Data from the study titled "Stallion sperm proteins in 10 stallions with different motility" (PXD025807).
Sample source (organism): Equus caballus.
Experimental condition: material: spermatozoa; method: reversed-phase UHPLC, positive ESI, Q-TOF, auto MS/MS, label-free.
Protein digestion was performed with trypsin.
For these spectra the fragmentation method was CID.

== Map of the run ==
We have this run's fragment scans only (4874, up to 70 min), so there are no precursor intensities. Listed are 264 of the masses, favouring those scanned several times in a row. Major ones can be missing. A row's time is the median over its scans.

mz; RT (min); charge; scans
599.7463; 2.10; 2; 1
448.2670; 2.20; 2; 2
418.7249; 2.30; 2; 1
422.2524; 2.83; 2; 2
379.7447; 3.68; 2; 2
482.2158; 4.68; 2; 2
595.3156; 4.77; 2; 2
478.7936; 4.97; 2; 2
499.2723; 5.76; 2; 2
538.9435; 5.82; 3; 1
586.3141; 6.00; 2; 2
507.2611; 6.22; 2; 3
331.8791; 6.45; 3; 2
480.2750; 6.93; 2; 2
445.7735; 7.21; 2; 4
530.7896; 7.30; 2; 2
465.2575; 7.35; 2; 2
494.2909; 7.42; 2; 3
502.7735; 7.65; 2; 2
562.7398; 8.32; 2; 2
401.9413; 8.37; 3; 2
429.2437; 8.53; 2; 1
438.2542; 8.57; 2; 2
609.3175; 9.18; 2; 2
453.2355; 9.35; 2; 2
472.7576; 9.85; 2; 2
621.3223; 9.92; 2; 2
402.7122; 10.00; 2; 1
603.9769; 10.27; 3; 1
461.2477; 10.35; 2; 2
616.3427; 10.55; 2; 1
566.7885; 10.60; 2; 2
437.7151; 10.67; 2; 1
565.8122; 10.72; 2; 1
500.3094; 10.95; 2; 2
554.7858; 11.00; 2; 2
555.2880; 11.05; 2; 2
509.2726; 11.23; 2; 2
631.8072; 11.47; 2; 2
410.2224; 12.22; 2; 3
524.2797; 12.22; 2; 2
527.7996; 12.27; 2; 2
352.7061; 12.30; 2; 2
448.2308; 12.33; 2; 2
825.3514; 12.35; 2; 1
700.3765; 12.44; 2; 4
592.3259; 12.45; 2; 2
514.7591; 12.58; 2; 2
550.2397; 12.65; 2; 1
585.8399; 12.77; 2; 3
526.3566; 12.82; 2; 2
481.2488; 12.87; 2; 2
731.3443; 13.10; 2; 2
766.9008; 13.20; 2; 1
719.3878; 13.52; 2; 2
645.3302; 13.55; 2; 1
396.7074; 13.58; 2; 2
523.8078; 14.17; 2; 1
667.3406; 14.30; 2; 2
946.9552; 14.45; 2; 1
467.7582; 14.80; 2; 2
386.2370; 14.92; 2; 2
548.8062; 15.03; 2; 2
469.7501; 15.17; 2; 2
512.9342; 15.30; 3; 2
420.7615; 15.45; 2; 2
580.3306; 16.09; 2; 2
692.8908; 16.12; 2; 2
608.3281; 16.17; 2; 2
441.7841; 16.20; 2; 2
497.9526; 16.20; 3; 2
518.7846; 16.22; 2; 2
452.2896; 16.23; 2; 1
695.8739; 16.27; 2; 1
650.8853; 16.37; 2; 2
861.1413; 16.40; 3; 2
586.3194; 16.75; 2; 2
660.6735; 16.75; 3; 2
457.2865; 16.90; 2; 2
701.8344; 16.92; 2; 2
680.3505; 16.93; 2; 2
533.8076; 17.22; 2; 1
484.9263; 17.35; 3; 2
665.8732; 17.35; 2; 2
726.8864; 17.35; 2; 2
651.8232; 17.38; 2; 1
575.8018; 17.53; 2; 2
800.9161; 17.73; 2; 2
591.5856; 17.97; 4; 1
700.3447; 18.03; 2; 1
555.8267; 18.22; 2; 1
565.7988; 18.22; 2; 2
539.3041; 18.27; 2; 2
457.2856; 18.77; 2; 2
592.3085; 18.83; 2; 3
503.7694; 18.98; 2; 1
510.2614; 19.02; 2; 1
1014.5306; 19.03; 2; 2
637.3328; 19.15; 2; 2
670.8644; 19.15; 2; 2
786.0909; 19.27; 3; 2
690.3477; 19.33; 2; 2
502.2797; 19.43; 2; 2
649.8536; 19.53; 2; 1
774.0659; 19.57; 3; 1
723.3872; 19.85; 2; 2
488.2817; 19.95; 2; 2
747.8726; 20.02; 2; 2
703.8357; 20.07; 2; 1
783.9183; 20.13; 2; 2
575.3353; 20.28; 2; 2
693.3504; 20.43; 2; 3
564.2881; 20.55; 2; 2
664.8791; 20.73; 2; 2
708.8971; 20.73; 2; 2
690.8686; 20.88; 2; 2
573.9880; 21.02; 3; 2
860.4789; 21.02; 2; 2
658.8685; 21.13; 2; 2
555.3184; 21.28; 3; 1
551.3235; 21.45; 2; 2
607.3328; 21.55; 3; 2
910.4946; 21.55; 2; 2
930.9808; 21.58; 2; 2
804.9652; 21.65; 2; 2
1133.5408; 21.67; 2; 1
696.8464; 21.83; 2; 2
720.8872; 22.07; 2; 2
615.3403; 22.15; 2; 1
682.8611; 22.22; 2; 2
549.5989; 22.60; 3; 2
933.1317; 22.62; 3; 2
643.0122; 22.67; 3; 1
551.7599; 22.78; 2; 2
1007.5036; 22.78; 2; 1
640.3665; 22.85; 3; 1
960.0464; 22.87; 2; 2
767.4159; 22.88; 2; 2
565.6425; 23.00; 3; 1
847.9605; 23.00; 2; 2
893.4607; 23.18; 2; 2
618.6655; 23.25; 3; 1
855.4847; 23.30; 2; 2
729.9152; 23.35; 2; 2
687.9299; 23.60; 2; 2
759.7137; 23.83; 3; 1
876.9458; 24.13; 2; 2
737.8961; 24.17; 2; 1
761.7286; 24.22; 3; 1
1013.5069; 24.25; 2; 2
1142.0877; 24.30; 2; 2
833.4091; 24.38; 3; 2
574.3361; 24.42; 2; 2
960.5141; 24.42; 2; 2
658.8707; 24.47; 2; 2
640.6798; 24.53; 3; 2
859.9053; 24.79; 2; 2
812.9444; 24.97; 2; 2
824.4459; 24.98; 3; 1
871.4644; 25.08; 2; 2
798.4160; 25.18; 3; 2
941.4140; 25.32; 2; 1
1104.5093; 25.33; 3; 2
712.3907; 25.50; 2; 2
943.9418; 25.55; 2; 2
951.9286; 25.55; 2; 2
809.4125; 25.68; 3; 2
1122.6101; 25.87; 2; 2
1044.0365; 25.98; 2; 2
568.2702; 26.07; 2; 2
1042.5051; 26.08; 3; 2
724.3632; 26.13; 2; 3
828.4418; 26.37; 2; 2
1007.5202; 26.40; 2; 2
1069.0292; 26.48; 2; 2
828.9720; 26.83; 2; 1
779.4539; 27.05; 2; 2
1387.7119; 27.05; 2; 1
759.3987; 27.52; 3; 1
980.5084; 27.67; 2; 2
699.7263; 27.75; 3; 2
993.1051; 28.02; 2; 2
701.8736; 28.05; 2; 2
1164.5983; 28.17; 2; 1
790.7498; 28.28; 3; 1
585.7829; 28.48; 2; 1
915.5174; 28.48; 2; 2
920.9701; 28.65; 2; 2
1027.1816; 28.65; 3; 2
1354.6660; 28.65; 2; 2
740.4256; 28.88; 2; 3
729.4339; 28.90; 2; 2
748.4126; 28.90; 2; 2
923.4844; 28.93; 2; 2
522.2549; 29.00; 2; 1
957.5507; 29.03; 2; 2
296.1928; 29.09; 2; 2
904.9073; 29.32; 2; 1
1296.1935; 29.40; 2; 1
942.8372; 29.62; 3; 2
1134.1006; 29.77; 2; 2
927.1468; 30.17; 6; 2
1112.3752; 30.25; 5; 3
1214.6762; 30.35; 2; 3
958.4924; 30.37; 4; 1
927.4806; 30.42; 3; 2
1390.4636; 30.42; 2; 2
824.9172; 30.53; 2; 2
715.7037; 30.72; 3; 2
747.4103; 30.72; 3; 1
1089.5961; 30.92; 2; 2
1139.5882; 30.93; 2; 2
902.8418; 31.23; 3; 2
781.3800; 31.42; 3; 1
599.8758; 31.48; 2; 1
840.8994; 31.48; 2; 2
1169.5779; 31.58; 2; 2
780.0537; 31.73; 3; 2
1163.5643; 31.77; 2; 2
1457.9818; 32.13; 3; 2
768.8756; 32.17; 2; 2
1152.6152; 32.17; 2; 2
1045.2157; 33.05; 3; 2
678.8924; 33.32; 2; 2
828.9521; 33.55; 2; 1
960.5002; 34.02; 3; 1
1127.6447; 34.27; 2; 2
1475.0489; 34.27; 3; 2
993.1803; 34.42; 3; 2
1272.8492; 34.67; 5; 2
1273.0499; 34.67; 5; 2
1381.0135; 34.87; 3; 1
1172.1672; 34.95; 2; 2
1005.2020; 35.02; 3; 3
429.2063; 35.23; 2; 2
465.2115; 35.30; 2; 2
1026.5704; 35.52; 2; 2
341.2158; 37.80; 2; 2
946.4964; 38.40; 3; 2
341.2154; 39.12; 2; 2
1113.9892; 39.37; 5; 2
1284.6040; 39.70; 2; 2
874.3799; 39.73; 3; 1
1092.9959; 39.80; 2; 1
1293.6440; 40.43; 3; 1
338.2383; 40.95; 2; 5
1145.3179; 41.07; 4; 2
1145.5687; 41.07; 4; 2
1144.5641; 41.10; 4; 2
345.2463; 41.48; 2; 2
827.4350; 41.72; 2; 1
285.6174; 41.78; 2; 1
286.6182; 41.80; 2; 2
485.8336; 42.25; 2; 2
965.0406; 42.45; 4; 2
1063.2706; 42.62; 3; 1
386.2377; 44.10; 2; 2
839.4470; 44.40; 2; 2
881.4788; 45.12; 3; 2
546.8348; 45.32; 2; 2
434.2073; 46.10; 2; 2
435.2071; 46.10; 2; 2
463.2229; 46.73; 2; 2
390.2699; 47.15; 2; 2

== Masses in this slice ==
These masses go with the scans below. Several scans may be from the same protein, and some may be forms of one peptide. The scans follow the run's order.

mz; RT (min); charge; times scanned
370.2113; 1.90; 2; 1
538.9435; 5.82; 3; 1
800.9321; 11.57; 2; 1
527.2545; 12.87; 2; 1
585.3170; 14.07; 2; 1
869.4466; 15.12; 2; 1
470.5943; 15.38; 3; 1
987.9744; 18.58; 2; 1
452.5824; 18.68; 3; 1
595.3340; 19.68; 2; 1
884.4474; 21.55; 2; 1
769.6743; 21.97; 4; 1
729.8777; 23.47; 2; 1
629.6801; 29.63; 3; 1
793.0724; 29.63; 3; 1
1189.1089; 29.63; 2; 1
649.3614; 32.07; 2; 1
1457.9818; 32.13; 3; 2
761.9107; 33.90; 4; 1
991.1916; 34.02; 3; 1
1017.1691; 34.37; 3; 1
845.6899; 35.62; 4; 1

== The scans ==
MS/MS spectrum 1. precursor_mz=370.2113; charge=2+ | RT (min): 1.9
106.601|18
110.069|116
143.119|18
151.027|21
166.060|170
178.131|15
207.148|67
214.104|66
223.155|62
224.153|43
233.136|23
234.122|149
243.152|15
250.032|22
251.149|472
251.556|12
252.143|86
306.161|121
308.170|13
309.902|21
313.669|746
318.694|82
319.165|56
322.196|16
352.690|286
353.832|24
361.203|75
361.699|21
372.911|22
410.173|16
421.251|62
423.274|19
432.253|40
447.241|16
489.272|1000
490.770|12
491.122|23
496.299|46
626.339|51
Call: LHGLSGR
ID confidence: 0.95
Close rivals: nothing close
Fragment ions:
110.069 → H immonium
223.155 → a2
233.136 → b2-H2O
251.149 → b2
308.170 → b3
313.669 → y6++
319.165 → y3
361.203 → prec-H2O++
361.699 → prec-NH3++
421.251 → b4
432.253 → y4
489.272 → y5
626.339 → y6

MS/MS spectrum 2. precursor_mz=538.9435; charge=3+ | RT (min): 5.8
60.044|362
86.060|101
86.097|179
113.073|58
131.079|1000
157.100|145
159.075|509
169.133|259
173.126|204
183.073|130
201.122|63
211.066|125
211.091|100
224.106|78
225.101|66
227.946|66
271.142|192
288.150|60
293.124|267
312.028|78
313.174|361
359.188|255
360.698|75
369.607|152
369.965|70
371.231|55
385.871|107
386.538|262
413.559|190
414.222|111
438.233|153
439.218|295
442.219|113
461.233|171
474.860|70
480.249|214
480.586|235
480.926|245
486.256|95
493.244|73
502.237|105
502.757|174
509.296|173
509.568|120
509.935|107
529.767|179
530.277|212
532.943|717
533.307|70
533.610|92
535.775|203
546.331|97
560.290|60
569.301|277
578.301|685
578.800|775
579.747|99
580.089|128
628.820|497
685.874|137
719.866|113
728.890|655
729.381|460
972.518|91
Call: ASSLTPSPHTQHVPR
ID confidence: 0.90
Close rivals: nothing close
Fragment ions:
60.044 → S immonium
86.097 → L/I immonium
131.079 → a2
159.075 → b2
288.150 → int(SSL)
359.188 → b4
486.256 → y8++
529.767 → y9++
532.943 → prec-H2O+++
578.301 → y10++
578.800 → y10++ iso1
628.820 → y11++
719.866 → y13-H2O++

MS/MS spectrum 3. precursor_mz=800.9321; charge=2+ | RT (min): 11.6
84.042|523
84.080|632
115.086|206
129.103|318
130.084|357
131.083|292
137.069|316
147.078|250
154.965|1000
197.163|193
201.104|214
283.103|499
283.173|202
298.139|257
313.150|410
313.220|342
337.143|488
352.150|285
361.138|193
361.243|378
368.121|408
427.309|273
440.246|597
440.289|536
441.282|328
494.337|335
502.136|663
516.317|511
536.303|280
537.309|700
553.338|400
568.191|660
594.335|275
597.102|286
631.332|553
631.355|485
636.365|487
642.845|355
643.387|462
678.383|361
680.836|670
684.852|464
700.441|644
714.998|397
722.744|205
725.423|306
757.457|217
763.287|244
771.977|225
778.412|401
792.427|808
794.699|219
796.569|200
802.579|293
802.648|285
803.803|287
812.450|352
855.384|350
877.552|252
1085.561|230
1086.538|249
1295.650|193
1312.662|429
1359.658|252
Call: KIAQGNLSSADVQAAK
ID confidence: 0.90
Close rivals: nothing close
Fragment ions:
84.080 → K-NH3 immonium
130.084 → y1-NH3
313.220 → b3
441.282 → b4
516.317 → y5
594.335 → b6-H2O
631.332 → y6
725.423 → b7
792.427 → prec-NH3++
812.450 → b8
1085.561 → b11
1086.538 → y11-NH3
1295.650 → b13-NH3
1312.662 → b13
1359.658 → y14

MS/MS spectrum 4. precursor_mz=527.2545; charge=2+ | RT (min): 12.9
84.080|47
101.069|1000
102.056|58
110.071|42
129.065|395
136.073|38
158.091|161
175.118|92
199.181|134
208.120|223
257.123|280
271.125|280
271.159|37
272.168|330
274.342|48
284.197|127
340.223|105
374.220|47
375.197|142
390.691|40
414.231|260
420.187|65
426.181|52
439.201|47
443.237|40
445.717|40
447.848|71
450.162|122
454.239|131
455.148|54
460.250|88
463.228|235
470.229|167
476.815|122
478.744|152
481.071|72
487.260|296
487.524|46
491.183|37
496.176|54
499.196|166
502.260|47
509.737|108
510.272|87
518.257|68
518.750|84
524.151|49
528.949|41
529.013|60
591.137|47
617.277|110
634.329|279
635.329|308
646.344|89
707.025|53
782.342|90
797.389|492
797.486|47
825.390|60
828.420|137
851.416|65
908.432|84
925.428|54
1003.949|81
Call: GAQYFNTPR
ID confidence: 0.99
Close rivals: nothing close
Fragment ions:
101.069 → a2
129.065 → b2
136.073 → Y immonium
158.091 → y1-NH3
175.118 → y1
257.123 → b3
272.168 → y2
420.187 → b4
463.228 → y7++
470.229 → y4-NH3
487.260 → y4
518.257 → prec-H2O++
634.329 → y5
782.342 → b7
797.389 → y6

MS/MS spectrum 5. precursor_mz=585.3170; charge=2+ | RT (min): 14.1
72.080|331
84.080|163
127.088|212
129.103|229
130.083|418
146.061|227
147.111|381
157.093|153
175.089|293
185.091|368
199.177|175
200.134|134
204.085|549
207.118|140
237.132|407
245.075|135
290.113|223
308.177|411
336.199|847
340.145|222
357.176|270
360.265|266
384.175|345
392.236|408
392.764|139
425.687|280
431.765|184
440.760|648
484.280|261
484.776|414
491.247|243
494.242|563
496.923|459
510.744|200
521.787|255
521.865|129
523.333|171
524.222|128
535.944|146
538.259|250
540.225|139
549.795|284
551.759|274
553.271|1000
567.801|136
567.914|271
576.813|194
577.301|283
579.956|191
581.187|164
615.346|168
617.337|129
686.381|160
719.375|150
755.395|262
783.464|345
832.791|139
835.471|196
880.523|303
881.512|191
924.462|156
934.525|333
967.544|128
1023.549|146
Call: AMSPHSSLIVK
ID confidence: 0.99
Close rivals: nothing close
Fragment ions:
72.080 → V immonium
84.080 → K-NH3 immonium
130.083 → y1-NH3
147.111 → y1
175.089 → a2
290.113 → b3
392.236 → y7++
431.765 → y8-H2O++
440.760 → y8++
484.280 → y9++
524.222 → b5
549.795 → y10++
783.464 → y7
880.523 → y8
924.462 → b9
967.544 → y9

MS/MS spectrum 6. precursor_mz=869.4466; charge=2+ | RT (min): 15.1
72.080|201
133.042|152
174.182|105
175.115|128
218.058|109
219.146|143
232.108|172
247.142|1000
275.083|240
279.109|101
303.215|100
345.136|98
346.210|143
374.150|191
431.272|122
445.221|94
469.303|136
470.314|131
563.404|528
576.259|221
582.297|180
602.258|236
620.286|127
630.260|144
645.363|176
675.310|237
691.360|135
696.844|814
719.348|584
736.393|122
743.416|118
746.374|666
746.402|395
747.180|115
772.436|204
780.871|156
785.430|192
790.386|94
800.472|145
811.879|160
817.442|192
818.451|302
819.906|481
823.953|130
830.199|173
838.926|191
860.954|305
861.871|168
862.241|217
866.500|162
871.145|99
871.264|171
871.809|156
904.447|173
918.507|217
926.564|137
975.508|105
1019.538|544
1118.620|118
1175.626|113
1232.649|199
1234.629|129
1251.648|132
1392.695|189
Call: VFVC(+57.02)GGVTTATDVQKR
ID confidence: 0.99
Close rivals: nothing close
Fragment ions:
72.080 → V immonium
133.042 → C(cam) immonium
175.115 → y1
218.058 → int(C(+57.02)G)
219.146 → a2
247.142 → b2
303.215 → y2
346.210 → b3
374.150 → int(VC(+57.02)GG)
431.272 → y3
620.286 → b6
645.363 → y5
696.844 → y13++
719.348 → b7
746.374 → y14++
746.402 → y6
817.442 → y7
819.906 → y15++
860.954 → prec-NH3++
918.507 → y8
1019.538 → y9
1118.620 → y10
1175.626 → y11
1232.649 → y12
1392.695 → y13

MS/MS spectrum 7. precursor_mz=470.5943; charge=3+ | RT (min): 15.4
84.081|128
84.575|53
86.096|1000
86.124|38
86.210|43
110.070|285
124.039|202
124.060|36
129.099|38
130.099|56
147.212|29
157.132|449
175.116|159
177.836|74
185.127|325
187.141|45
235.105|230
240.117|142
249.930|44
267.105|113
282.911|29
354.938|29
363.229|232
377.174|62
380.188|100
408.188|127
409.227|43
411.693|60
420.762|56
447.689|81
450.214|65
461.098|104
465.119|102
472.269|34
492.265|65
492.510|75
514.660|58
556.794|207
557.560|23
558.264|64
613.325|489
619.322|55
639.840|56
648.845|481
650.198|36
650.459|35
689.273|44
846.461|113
Call: IAIEHLDKISDR
ID confidence: 0.99
Close rivals: nothing close
Fragment ions:
84.081 → K-NH3 immonium
86.096 → L/I immonium
110.070 → H immonium
157.132 → a2
175.116 → y1
185.127 → b2
267.105 → int(EH)
377.174 → y3
380.188 → int(IEH)
492.265 → y8++
613.325 → y10++
639.840 → y11-H2O++
648.845 → y11++
846.461 → y7

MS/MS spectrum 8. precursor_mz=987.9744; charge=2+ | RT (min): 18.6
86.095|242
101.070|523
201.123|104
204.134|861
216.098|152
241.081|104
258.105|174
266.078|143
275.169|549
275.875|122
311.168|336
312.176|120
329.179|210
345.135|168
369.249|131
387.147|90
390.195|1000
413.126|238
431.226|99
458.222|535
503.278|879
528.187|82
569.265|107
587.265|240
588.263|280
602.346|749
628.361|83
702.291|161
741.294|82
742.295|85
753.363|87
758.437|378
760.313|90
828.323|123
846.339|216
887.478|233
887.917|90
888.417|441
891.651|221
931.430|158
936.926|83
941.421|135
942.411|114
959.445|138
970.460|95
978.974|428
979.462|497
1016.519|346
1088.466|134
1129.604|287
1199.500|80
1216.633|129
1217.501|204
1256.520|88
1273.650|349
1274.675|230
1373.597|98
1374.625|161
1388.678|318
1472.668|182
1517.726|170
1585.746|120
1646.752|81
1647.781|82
Call: LSQEEDGSLEEGVVIDAGK
ID confidence: 0.99
Close rivals: nothing close
Fragment ions:
86.095 → L/I immonium
101.070 → Q immonium
201.123 → b2
204.134 → y2
216.098 → int(SQ)
258.105 → int(QE)
275.169 → y3
311.168 → b3-H2O
329.179 → b3
369.249 → int(GVVI)
387.147 → int(QEE)
390.195 → y4
458.222 → b4
503.278 → y5
587.265 → b5
602.346 → y6
702.291 → b6
741.294 → b7-H2O
758.437 → y8
828.323 → b8-H2O
846.339 → b8
887.478 → y9
887.917 → y17++
931.430 → y18++
941.421 → b9-H2O
942.411 → b9-NH3
978.974 → prec-H2O++
979.462 → prec-NH3++
1016.519 → y10
1088.466 → b10
1129.604 → y11
1199.500 → b11-H2O
1216.633 → y12
1217.501 → b11
1256.520 → b12-H2O
1273.650 → y13
1373.597 → b13
1388.678 → y14
1472.668 → b14
1517.726 → y15
1585.746 → b15
1646.752 → y16

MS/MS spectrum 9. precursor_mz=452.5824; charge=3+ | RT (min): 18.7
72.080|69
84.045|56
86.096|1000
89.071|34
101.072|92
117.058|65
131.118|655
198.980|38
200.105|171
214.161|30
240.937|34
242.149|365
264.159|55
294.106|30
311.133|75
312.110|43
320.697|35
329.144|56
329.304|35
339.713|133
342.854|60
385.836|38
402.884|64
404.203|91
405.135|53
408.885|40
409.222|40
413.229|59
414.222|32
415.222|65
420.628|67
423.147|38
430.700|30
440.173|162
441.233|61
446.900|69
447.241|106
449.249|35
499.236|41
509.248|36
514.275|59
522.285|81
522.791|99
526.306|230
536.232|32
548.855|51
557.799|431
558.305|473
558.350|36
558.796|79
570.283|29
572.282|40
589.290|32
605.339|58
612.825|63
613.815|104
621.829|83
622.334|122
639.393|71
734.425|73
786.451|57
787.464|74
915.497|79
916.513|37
Call: LQAQEFILHTR
ID confidence: 0.99
Close rivals: nothing close
Fragment ions:
84.045 → E-H2O immonium
86.096 → L/I immonium
101.072 → Q immonium
242.149 → b2
311.133 → int(AQE-H2O)
329.144 → int(AQE)
413.229 → y3
446.900 → prec-NH3+++
449.249 → y7-H2O++
522.285 → y8++
522.791 → y8++ iso1
526.306 → y4
557.799 → y9++
558.305 → y9++ iso1
570.283 → b5
612.825 → y10-H2O++
621.829 → y10++
622.334 → y10++ iso1
639.393 → y5
786.451 → y6
915.497 → y7

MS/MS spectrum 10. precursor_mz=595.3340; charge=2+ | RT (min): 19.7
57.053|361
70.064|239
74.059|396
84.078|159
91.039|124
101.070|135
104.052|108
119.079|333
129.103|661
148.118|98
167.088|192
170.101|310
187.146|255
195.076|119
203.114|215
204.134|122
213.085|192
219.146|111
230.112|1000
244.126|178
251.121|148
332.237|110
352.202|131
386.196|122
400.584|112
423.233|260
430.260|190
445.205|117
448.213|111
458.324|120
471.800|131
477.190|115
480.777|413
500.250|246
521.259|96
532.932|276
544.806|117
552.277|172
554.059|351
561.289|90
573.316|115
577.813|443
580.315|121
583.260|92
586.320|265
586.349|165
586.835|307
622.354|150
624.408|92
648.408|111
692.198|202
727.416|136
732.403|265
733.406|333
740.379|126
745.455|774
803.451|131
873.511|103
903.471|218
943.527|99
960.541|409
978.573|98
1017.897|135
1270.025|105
Call: TQSQPLLAGFK
ID confidence: 0.90
Close rivals: nothing close
Fragment ions:
70.064 → P immonium
74.059 → a1
101.070 → Q immonium
129.103 → y1-H2O
213.085 → b2-NH3
230.112 → b2
445.205 → b4
480.777 → y9++
544.806 → y10++
586.320 → prec-H2O++
648.408 → y6
745.455 → y7
873.511 → y8
943.527 → y9-NH3
960.541 → y9

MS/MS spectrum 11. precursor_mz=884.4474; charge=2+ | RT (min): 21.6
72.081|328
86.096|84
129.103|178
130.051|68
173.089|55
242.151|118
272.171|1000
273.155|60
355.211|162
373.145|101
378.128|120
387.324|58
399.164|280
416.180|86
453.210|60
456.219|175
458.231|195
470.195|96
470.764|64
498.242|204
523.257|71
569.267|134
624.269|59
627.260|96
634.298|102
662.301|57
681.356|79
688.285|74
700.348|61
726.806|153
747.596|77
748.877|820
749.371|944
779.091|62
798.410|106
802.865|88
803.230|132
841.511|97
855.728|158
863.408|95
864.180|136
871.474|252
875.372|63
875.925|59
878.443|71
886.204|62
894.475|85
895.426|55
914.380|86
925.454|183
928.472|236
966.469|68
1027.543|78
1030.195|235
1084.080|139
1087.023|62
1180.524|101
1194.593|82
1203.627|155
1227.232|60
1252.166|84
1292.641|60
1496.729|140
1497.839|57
Call: ATVPWDAVGSQVVADPR
ID confidence: 0.99
Close rivals: nothing close
Fragment ions:
72.081 → V immonium
173.089 → b2
272.171 → y2
399.164 → int(PWD)
458.231 → y4
569.267 → int(PWDAV)
700.348 → y13++
748.877 → y14++
798.410 → y15++
871.474 → y8
875.925 → prec-NH3++
928.472 → y9
966.469 → b10-H2O
1027.543 → y10
1194.593 → b12-NH3
1292.641 → b13-H2O
1496.729 → b15

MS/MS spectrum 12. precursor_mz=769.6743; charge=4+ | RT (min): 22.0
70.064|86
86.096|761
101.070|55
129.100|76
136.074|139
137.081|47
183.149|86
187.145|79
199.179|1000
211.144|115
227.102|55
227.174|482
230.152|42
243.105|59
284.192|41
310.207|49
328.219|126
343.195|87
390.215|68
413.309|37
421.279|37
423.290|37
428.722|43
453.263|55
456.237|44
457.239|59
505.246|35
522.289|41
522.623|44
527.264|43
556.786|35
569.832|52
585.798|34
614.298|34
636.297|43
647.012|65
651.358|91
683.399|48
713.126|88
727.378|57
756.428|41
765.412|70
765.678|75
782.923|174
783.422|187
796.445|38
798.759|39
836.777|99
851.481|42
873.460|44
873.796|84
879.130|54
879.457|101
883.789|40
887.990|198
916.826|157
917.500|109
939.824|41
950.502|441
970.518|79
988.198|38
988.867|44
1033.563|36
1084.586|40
Call: LITLQNPETKYPLPLIEKEQISHNTR
ID confidence: 0.99
Close rivals: nothing close
Fragment ions:
70.064 → P immonium
86.096 → L/I immonium
101.070 → Q immonium
136.074 → Y immonium
183.149 → int(PL-CO)
199.179 → a2
211.144 → int(PL)
227.102 → int(PE)
227.174 → b2
243.105 → int(QN)
310.207 → b3-H2O
328.219 → b3
343.195 → int(TLQ)
390.215 → y3
421.279 → int(PLPL)
423.290 → b4-H2O
457.239 → int(TLQN)
522.289 → y13+++
522.623 → y13+++ iso1
527.264 → y4
556.786 → y9++
569.832 → b10++
614.298 → y5
651.358 → b11++
683.399 → b6
713.126 → y24++++
727.378 → y6
756.428 → b13++
765.412 → prec-NH3++++
782.923 → y13++
783.422 → y13++ iso1
796.445 → b14-NH3++
879.130 → y22+++
879.457 → y22+++ iso1
887.990 → y15++
916.826 → y23+++
950.502 → y24+++
988.198 → y25+++
1033.563 → y17++

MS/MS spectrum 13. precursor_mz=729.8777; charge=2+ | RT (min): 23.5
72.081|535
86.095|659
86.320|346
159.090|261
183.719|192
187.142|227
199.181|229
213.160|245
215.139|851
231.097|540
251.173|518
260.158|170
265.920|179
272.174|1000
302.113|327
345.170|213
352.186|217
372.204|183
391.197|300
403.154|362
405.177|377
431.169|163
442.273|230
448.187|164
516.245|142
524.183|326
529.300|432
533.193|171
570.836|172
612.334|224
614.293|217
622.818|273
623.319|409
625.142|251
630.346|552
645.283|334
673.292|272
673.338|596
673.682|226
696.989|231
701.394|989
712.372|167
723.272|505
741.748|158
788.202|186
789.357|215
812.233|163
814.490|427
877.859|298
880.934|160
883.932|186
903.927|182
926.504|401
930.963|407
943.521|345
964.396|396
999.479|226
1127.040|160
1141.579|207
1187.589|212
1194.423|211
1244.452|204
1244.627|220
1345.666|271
Call: ITWDELATSGLPR
ID confidence: 0.99
Close rivals: nothing close
Fragment ions:
86.095 → L/I immonium
159.090 → W immonium
187.142 → a2
215.139 → b2
272.174 → y2
302.113 → int(WD)
442.273 → y4
516.245 → b4
529.300 → y5
614.293 → y11-NH3++
622.818 → y11++
623.319 → y11++ iso1
630.346 → y6
645.283 → b5
673.338 → y12++
701.394 → y7
814.490 → y8
926.504 → y9-NH3
943.521 → y9
999.479 → b9-H2O
1187.589 → b11
1244.627 → y11
1345.666 → y12

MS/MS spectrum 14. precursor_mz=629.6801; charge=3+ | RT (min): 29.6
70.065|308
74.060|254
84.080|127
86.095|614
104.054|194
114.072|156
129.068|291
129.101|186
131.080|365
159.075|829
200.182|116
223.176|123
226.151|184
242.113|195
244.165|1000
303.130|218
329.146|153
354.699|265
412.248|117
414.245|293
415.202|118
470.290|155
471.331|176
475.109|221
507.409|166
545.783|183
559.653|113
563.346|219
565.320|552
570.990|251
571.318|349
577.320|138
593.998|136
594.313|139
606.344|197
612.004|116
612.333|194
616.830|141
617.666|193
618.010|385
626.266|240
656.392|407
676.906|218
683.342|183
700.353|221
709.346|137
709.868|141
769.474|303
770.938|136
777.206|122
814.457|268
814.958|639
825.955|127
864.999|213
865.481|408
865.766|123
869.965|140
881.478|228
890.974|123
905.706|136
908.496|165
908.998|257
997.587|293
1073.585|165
Call: ASTSSTNLKDILADLIPK
ID confidence: 0.99
Close rivals: nothing close
Fragment ions:
70.065 → P immonium
74.060 → y1++
84.080 → K-NH3 immonium
86.095 → L/I immonium
114.072 → y2-NH3++
129.101 → y1-H2O
131.080 → a2
159.075 → b2
226.151 → y2-H2O
242.113 → b3-H2O
244.165 → y2
303.130 → int(STN)
329.146 → b4-H2O
470.290 → int(LKDI)
563.346 → y10++
656.392 → y6
676.906 → y12++
700.353 → b14-H2O++
709.346 → b14++
769.474 → y7
770.938 → y14++
814.457 → y15++
864.999 → y16++
908.496 → y17++
908.998 → y17++ iso1
997.587 → y9

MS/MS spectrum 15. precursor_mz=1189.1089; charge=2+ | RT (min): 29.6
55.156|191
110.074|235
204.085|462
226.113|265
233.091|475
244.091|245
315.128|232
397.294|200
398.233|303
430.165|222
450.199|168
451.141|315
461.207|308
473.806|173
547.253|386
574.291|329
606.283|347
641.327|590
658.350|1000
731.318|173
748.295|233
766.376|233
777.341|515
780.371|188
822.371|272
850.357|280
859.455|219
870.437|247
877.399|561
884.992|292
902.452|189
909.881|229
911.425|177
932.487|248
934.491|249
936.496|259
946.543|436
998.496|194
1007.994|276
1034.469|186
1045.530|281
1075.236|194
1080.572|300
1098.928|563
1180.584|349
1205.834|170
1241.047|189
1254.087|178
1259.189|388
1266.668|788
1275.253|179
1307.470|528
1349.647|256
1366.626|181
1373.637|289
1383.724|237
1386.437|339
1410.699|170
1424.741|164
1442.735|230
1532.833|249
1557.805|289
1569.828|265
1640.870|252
Call: TMLDLYASVIHFQSLPGVETR
ID confidence: 0.90
Close rivals: nothing close
Fragment ions:
110.074 → H immonium
233.091 → b2
461.207 → b4
574.291 → b5
641.327 → y6-NH3
658.350 → y6
877.399 → b8-H2O
1180.584 → prec-NH3++
1383.724 → y12
1569.828 → y14
1640.870 → y15

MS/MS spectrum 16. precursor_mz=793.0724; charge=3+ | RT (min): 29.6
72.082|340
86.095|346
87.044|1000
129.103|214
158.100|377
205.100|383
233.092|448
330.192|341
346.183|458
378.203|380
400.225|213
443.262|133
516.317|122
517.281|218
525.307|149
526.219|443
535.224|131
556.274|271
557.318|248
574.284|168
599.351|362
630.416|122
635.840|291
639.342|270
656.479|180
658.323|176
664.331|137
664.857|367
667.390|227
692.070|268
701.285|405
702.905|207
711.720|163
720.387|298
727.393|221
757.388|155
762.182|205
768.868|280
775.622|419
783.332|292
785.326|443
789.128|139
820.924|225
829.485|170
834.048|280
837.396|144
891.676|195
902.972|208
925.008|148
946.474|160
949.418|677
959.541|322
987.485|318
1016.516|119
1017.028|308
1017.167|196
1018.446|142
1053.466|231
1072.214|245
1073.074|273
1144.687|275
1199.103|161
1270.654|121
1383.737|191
Same neutral mass as scan 15, at another charge and at about the same time. Recurring here: that scan's b2, b5 and y12.
Call: TMLDLYASVIHFQSLPGVETR
ID confidence: 0.90
Close rivals: nothing close
Fragment ions:
72.082 → V immonium
86.095 → L/I immonium
205.100 → a2
233.092 → b2
346.183 → b3
556.274 → b5-H2O
574.284 → b5
635.840 → y11++
1016.516 → y18++
1073.074 → y19++
1270.654 → y11
1383.737 → y12

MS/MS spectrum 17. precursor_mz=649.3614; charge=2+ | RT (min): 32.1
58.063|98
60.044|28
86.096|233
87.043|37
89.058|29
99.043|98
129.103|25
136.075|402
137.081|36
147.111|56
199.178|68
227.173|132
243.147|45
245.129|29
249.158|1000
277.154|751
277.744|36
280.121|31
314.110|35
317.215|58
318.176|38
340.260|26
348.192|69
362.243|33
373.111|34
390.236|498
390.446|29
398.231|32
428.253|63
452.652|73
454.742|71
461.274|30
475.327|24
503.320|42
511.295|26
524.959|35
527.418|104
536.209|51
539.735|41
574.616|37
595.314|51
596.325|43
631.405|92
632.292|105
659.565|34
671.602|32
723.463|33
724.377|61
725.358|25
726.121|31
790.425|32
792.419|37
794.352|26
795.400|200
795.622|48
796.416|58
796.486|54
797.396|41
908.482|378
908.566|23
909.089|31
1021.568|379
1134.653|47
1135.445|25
Call: YLILAEMFGLK
ID confidence: 0.99
Close rivals: nothing close
Fragment ions:
86.096 → L/I immonium
129.103 → y1-H2O
136.075 → Y immonium
147.111 → y1
199.178 → int(LI-CO)
227.173 → int(LI)
249.158 → a2
277.154 → b2
317.215 → y3
362.243 → a3
390.236 → b3
454.742 → y8++
475.327 → a4
503.320 → b4
511.295 → y9++
595.314 → y5
724.377 → y6
795.400 → y7
908.482 → y8
1021.568 → y9
1134.653 → y10

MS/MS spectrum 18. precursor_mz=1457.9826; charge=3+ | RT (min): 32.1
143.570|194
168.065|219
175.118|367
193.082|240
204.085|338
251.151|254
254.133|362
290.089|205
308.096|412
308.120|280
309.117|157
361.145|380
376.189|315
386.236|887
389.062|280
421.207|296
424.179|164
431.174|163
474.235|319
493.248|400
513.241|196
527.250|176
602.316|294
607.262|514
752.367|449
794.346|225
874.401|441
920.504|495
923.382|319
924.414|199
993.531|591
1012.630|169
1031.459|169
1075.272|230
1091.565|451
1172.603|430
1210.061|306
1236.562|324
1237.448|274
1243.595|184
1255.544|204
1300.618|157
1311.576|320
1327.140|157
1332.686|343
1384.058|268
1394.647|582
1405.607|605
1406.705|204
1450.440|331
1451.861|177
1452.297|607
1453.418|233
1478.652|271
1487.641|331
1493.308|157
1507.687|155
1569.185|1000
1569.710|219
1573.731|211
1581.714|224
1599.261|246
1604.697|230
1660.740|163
Call: GYSLADWVC(+57.02)LAYYTSGFNTAAVDHEADGSTNN(+0.98)GIFQVNSR
ID confidence: 0.65
Close rivals: GYSLADWVC(+57.02)LAYYTSGFNTAAVDHEADGSTN(+0.98)NGIFQVNSR (confidence 0.15); GYSLADWVC(+57.02)LAYYTSGFNTAAVDHEADGSTNNGIFQ(+0.98)VNSR (confidence 0.10)
Positional isomers that this scan does not fully resolve.
Fragment ions, assuming the first:
175.118 → y1
308.120 → b3
376.189 → y3
421.207 → b4
474.235 → b5-H2O
607.262 → b6
874.401 → b8-H2O
920.504 → y8
1236.562 → b11
1311.576 → y25++
1394.647 → y13
1405.607 → y27++
1452.297 → prec-NH3+++
1478.652 → y28-NH3++
1660.740 → y31++

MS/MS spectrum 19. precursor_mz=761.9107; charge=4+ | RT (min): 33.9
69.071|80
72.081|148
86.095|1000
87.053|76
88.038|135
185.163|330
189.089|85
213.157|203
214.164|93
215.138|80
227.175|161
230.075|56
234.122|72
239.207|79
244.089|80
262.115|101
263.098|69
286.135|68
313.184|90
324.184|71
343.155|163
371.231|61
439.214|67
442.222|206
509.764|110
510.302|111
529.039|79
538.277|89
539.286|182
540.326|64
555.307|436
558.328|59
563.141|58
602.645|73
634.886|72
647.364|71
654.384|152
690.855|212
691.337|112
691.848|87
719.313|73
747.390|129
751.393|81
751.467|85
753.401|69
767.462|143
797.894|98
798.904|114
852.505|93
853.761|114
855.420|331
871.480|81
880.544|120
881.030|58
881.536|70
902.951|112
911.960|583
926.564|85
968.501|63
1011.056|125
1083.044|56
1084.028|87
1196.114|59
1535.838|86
Call: IVENVVLIDNILDTIFSQAHYHVHVR
ID confidence: 0.90
Close rivals: nothing close
Fragment ions:
72.081 → V immonium
86.095 → L/I immonium
87.053 → N immonium
88.038 → D immonium
185.163 → a2
213.157 → b2
215.138 → int(TI)
227.175 → int(LI)
230.075 → int(DN)
244.089 → int(EN)
313.184 → int(NVV)
324.184 → y5++
343.155 → int(VEN)
439.214 → b4-NH3
442.222 → int(VENV)
509.764 → y8++
510.302 → y4
538.277 → b5-NH3
555.307 → b5
647.364 → y5
654.384 → b6
690.855 → y11++
747.390 → y12++
767.462 → b7
797.894 → y13++
855.420 → y14++
880.544 → b8
902.951 → y15-H2O++
911.960 → y15++
968.501 → y16++
1083.044 → y18++
1196.114 → y20++

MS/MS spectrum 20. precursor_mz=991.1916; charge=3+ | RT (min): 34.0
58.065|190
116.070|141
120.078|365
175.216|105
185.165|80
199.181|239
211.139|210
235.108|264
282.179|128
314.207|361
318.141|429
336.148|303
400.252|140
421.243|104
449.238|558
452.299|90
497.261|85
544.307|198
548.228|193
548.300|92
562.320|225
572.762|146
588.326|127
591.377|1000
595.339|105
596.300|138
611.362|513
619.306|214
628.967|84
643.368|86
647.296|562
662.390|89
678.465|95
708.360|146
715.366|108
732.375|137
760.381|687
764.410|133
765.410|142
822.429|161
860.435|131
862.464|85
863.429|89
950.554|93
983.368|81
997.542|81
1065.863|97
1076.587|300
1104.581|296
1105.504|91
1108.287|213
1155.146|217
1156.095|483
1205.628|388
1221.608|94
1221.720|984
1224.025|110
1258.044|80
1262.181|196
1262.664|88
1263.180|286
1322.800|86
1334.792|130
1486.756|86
Call: STFILVCGPLALIQTAAHPNLETLGYTK
ID confidence: 0.60
Close rivals: nothing close
Fragment ions:
116.070 → y2-NH3++
120.078 → F immonium
282.179 → int(PLA)
318.141 → b3-H2O
421.243 → a4
449.238 → b4
544.307 → b5-H2O
562.320 → b5
764.410 → b7
822.429 → y15++
1156.095 → y22++
1205.628 → y23++
1262.181 → y24++

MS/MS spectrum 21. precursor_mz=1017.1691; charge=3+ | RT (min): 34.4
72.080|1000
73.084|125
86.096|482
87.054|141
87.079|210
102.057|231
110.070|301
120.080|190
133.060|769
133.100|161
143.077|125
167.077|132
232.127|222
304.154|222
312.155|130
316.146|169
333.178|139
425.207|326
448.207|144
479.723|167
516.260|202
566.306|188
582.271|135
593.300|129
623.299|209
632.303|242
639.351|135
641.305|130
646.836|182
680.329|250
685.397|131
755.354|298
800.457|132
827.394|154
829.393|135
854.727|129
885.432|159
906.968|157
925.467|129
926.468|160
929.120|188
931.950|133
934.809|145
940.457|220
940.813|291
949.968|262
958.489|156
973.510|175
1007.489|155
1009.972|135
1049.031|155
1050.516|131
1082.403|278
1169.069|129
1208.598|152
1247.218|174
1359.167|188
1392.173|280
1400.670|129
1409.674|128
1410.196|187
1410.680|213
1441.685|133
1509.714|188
Call: SVHTPDIGGQSTTLDFIQNIINHIDTVN
ID confidence: 0.90
Close rivals: nothing close
Fragment ions:
72.080 → V immonium
73.084 → V immonium iso1
86.096 → L/I immonium
87.054 → N immonium
110.070 → H immonium
120.080 → F immonium
133.060 → y1
232.127 → y2
316.146 → y3-NH3
333.178 → y3
425.207 → b4
448.207 → y4
582.271 → b12-NH3++
632.303 → b13-H2O++
641.305 → b13++
680.329 → y6-H2O
755.354 → b15++
885.432 → b17++
925.467 → y8
926.468 → y16-H2O++
940.457 → b18-H2O++
1359.167 → b25++
1400.670 → b26-H2O++
1409.674 → b26++
1509.714 → b15

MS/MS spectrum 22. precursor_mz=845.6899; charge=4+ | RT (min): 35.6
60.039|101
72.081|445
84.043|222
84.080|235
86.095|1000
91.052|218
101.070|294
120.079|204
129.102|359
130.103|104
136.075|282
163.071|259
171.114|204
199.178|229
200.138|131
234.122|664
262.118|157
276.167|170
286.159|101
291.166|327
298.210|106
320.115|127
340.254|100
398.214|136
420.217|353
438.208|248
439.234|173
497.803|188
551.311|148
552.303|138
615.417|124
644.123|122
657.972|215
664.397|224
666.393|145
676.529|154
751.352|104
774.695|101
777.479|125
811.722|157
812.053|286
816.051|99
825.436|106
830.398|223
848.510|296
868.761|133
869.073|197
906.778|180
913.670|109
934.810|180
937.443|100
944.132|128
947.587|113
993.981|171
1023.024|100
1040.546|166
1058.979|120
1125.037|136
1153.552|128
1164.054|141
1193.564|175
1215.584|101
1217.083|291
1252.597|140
Call: NFGSYVTHETKHFIYFYLGQVAILLFKSG
ID confidence: 0.90
Close rivals: nothing close
Fragment ions:
72.081 → V immonium
84.043 → E-H2O immonium
84.080 → K-NH3 immonium
86.095 → L/I immonium
101.070 → Q immonium
120.079 → F immonium
136.075 → Y immonium
163.071 → y2
171.114 → int(LG)
234.122 → a2
262.118 → b2
276.167 → y5++
291.166 → y3
298.210 → int(AIL)
398.214 → int(HFI)
420.217 → y4-H2O
551.311 → y5
657.972 → b16+++
664.397 → y6
751.352 → b7-H2O
777.479 → y7
811.722 → b20+++
812.053 → b20+++ iso1
825.436 → y21+++
848.510 → y8
947.587 → y9
1058.979 → b17-H2O++
1217.083 → b20++

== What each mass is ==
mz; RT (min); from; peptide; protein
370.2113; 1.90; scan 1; LHGLSGR; Chromosome 5 C1orf56 homolog (A0A9L0SLJ4)
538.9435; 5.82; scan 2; ASSLTPSPHTQHVPR; Uncharacterized protein (A0A9L0RLM6)
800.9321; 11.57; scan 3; KIAQGNLSSADVQAAK; Cytochrome b-c1 complex subunit 2, mitochondrial (K9K4B9)
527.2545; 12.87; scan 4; GAQYFNTPR; BTB domain-containing protein (F7A6Z7)
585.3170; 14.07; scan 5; AMSPHSSLIVK; ADAM metallopeptidase domain 21 (A0A3Q2HFC8)
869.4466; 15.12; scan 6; VFVC(+57.02)GGVTTATDVQKR; BTB domain-containing protein (F7A6Z7)
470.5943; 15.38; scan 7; IAIEHLDKISDR; CCT5
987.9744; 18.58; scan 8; LSQEEDGSLEEGVVIDAGK; Chromosome 5 C1orf56 homolog (A0A9L0SLJ4)
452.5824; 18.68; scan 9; LQAQEFILHTR; PLCZ1
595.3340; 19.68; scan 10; TQSQPLLAGFK; IQ domain-containing protein N (A0A9L0S995)
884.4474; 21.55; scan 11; ATVPWDAVGSQVVADPR; IQ domain-containing protein N (A0A9L0S995)
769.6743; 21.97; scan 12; LITLQNPETKYPLPLIEKEQISHNTR; CYB5R2
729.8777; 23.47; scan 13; ITWDELATSGLPR; SDR39U1
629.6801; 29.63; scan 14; ASTSSTNLKDILADLIPK; Citrate synthase (F6XMS1)
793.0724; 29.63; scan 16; TMLDLYASVIHFQSLPGVETR; Isopropylmalate dehydrogenase-like domain-containing protein (A0A9L0TBQ5)
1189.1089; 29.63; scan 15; TMLDLYASVIHFQSLPGVETR; Isopropylmalate dehydrogenase-like domain-containing protein (A0A9L0TBQ5)
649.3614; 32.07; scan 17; YLILAEMFGLK; BTB domain-containing protein (F7A6Z7)
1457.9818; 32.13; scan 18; GYSLADWVC(+57.02)LAYYTSGFNTAAVDHEADGSTNN(+0.98)GIFQVNSR (site uncertain); SPACA3
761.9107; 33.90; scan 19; IVENVVLIDNILDTIFSQAHYHVHVR; Disintegrin and metalloproteinase domain-containing protein 20-like (A0A3Q2HAU9)
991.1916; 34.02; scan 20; STFILVCGPLALIQTAAHPNLETLGYTK (uncertain); CYB5R2, if the peptide is right
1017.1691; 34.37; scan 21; SVHTPDIGGQSTTLDFIQNIINHIDTVN; Isopropylmalate dehydrogenase-like domain-containing protein (A0A9L0TBQ5)
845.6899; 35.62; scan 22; NFGSYVTHETKHFIYFYLGQVAILLFKSG; DYNLL2

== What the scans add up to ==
- Scans 1 and 8: 2 peptides of Chromosome 5 C1orf56 homolog (A0A9L0SLJ4). These scans cover residues 199-217 and 325-331 of its 513 residues.
- Scans 4, 6 and 17: 3 peptides of BTB domain-containing protein (LOC100066986, F7A6Z7). These scans cover residues 107-115, 136-146 and 529-544 of its 590 residues.
- Scans 10 and 11: 2 peptides of IQ domain-containing protein N (A0A9L0S995). These scans cover residues 893-903 and 3201-3217 of its 3469 residues.
- Scans 15, 16 and 21: 2 peptides of Isopropylmalate dehydrogenase-like domain-containing protein (LOC102148971, A0A9L0TBQ5). These scans cover residues 133-153 and 356-383 of its 383 residues.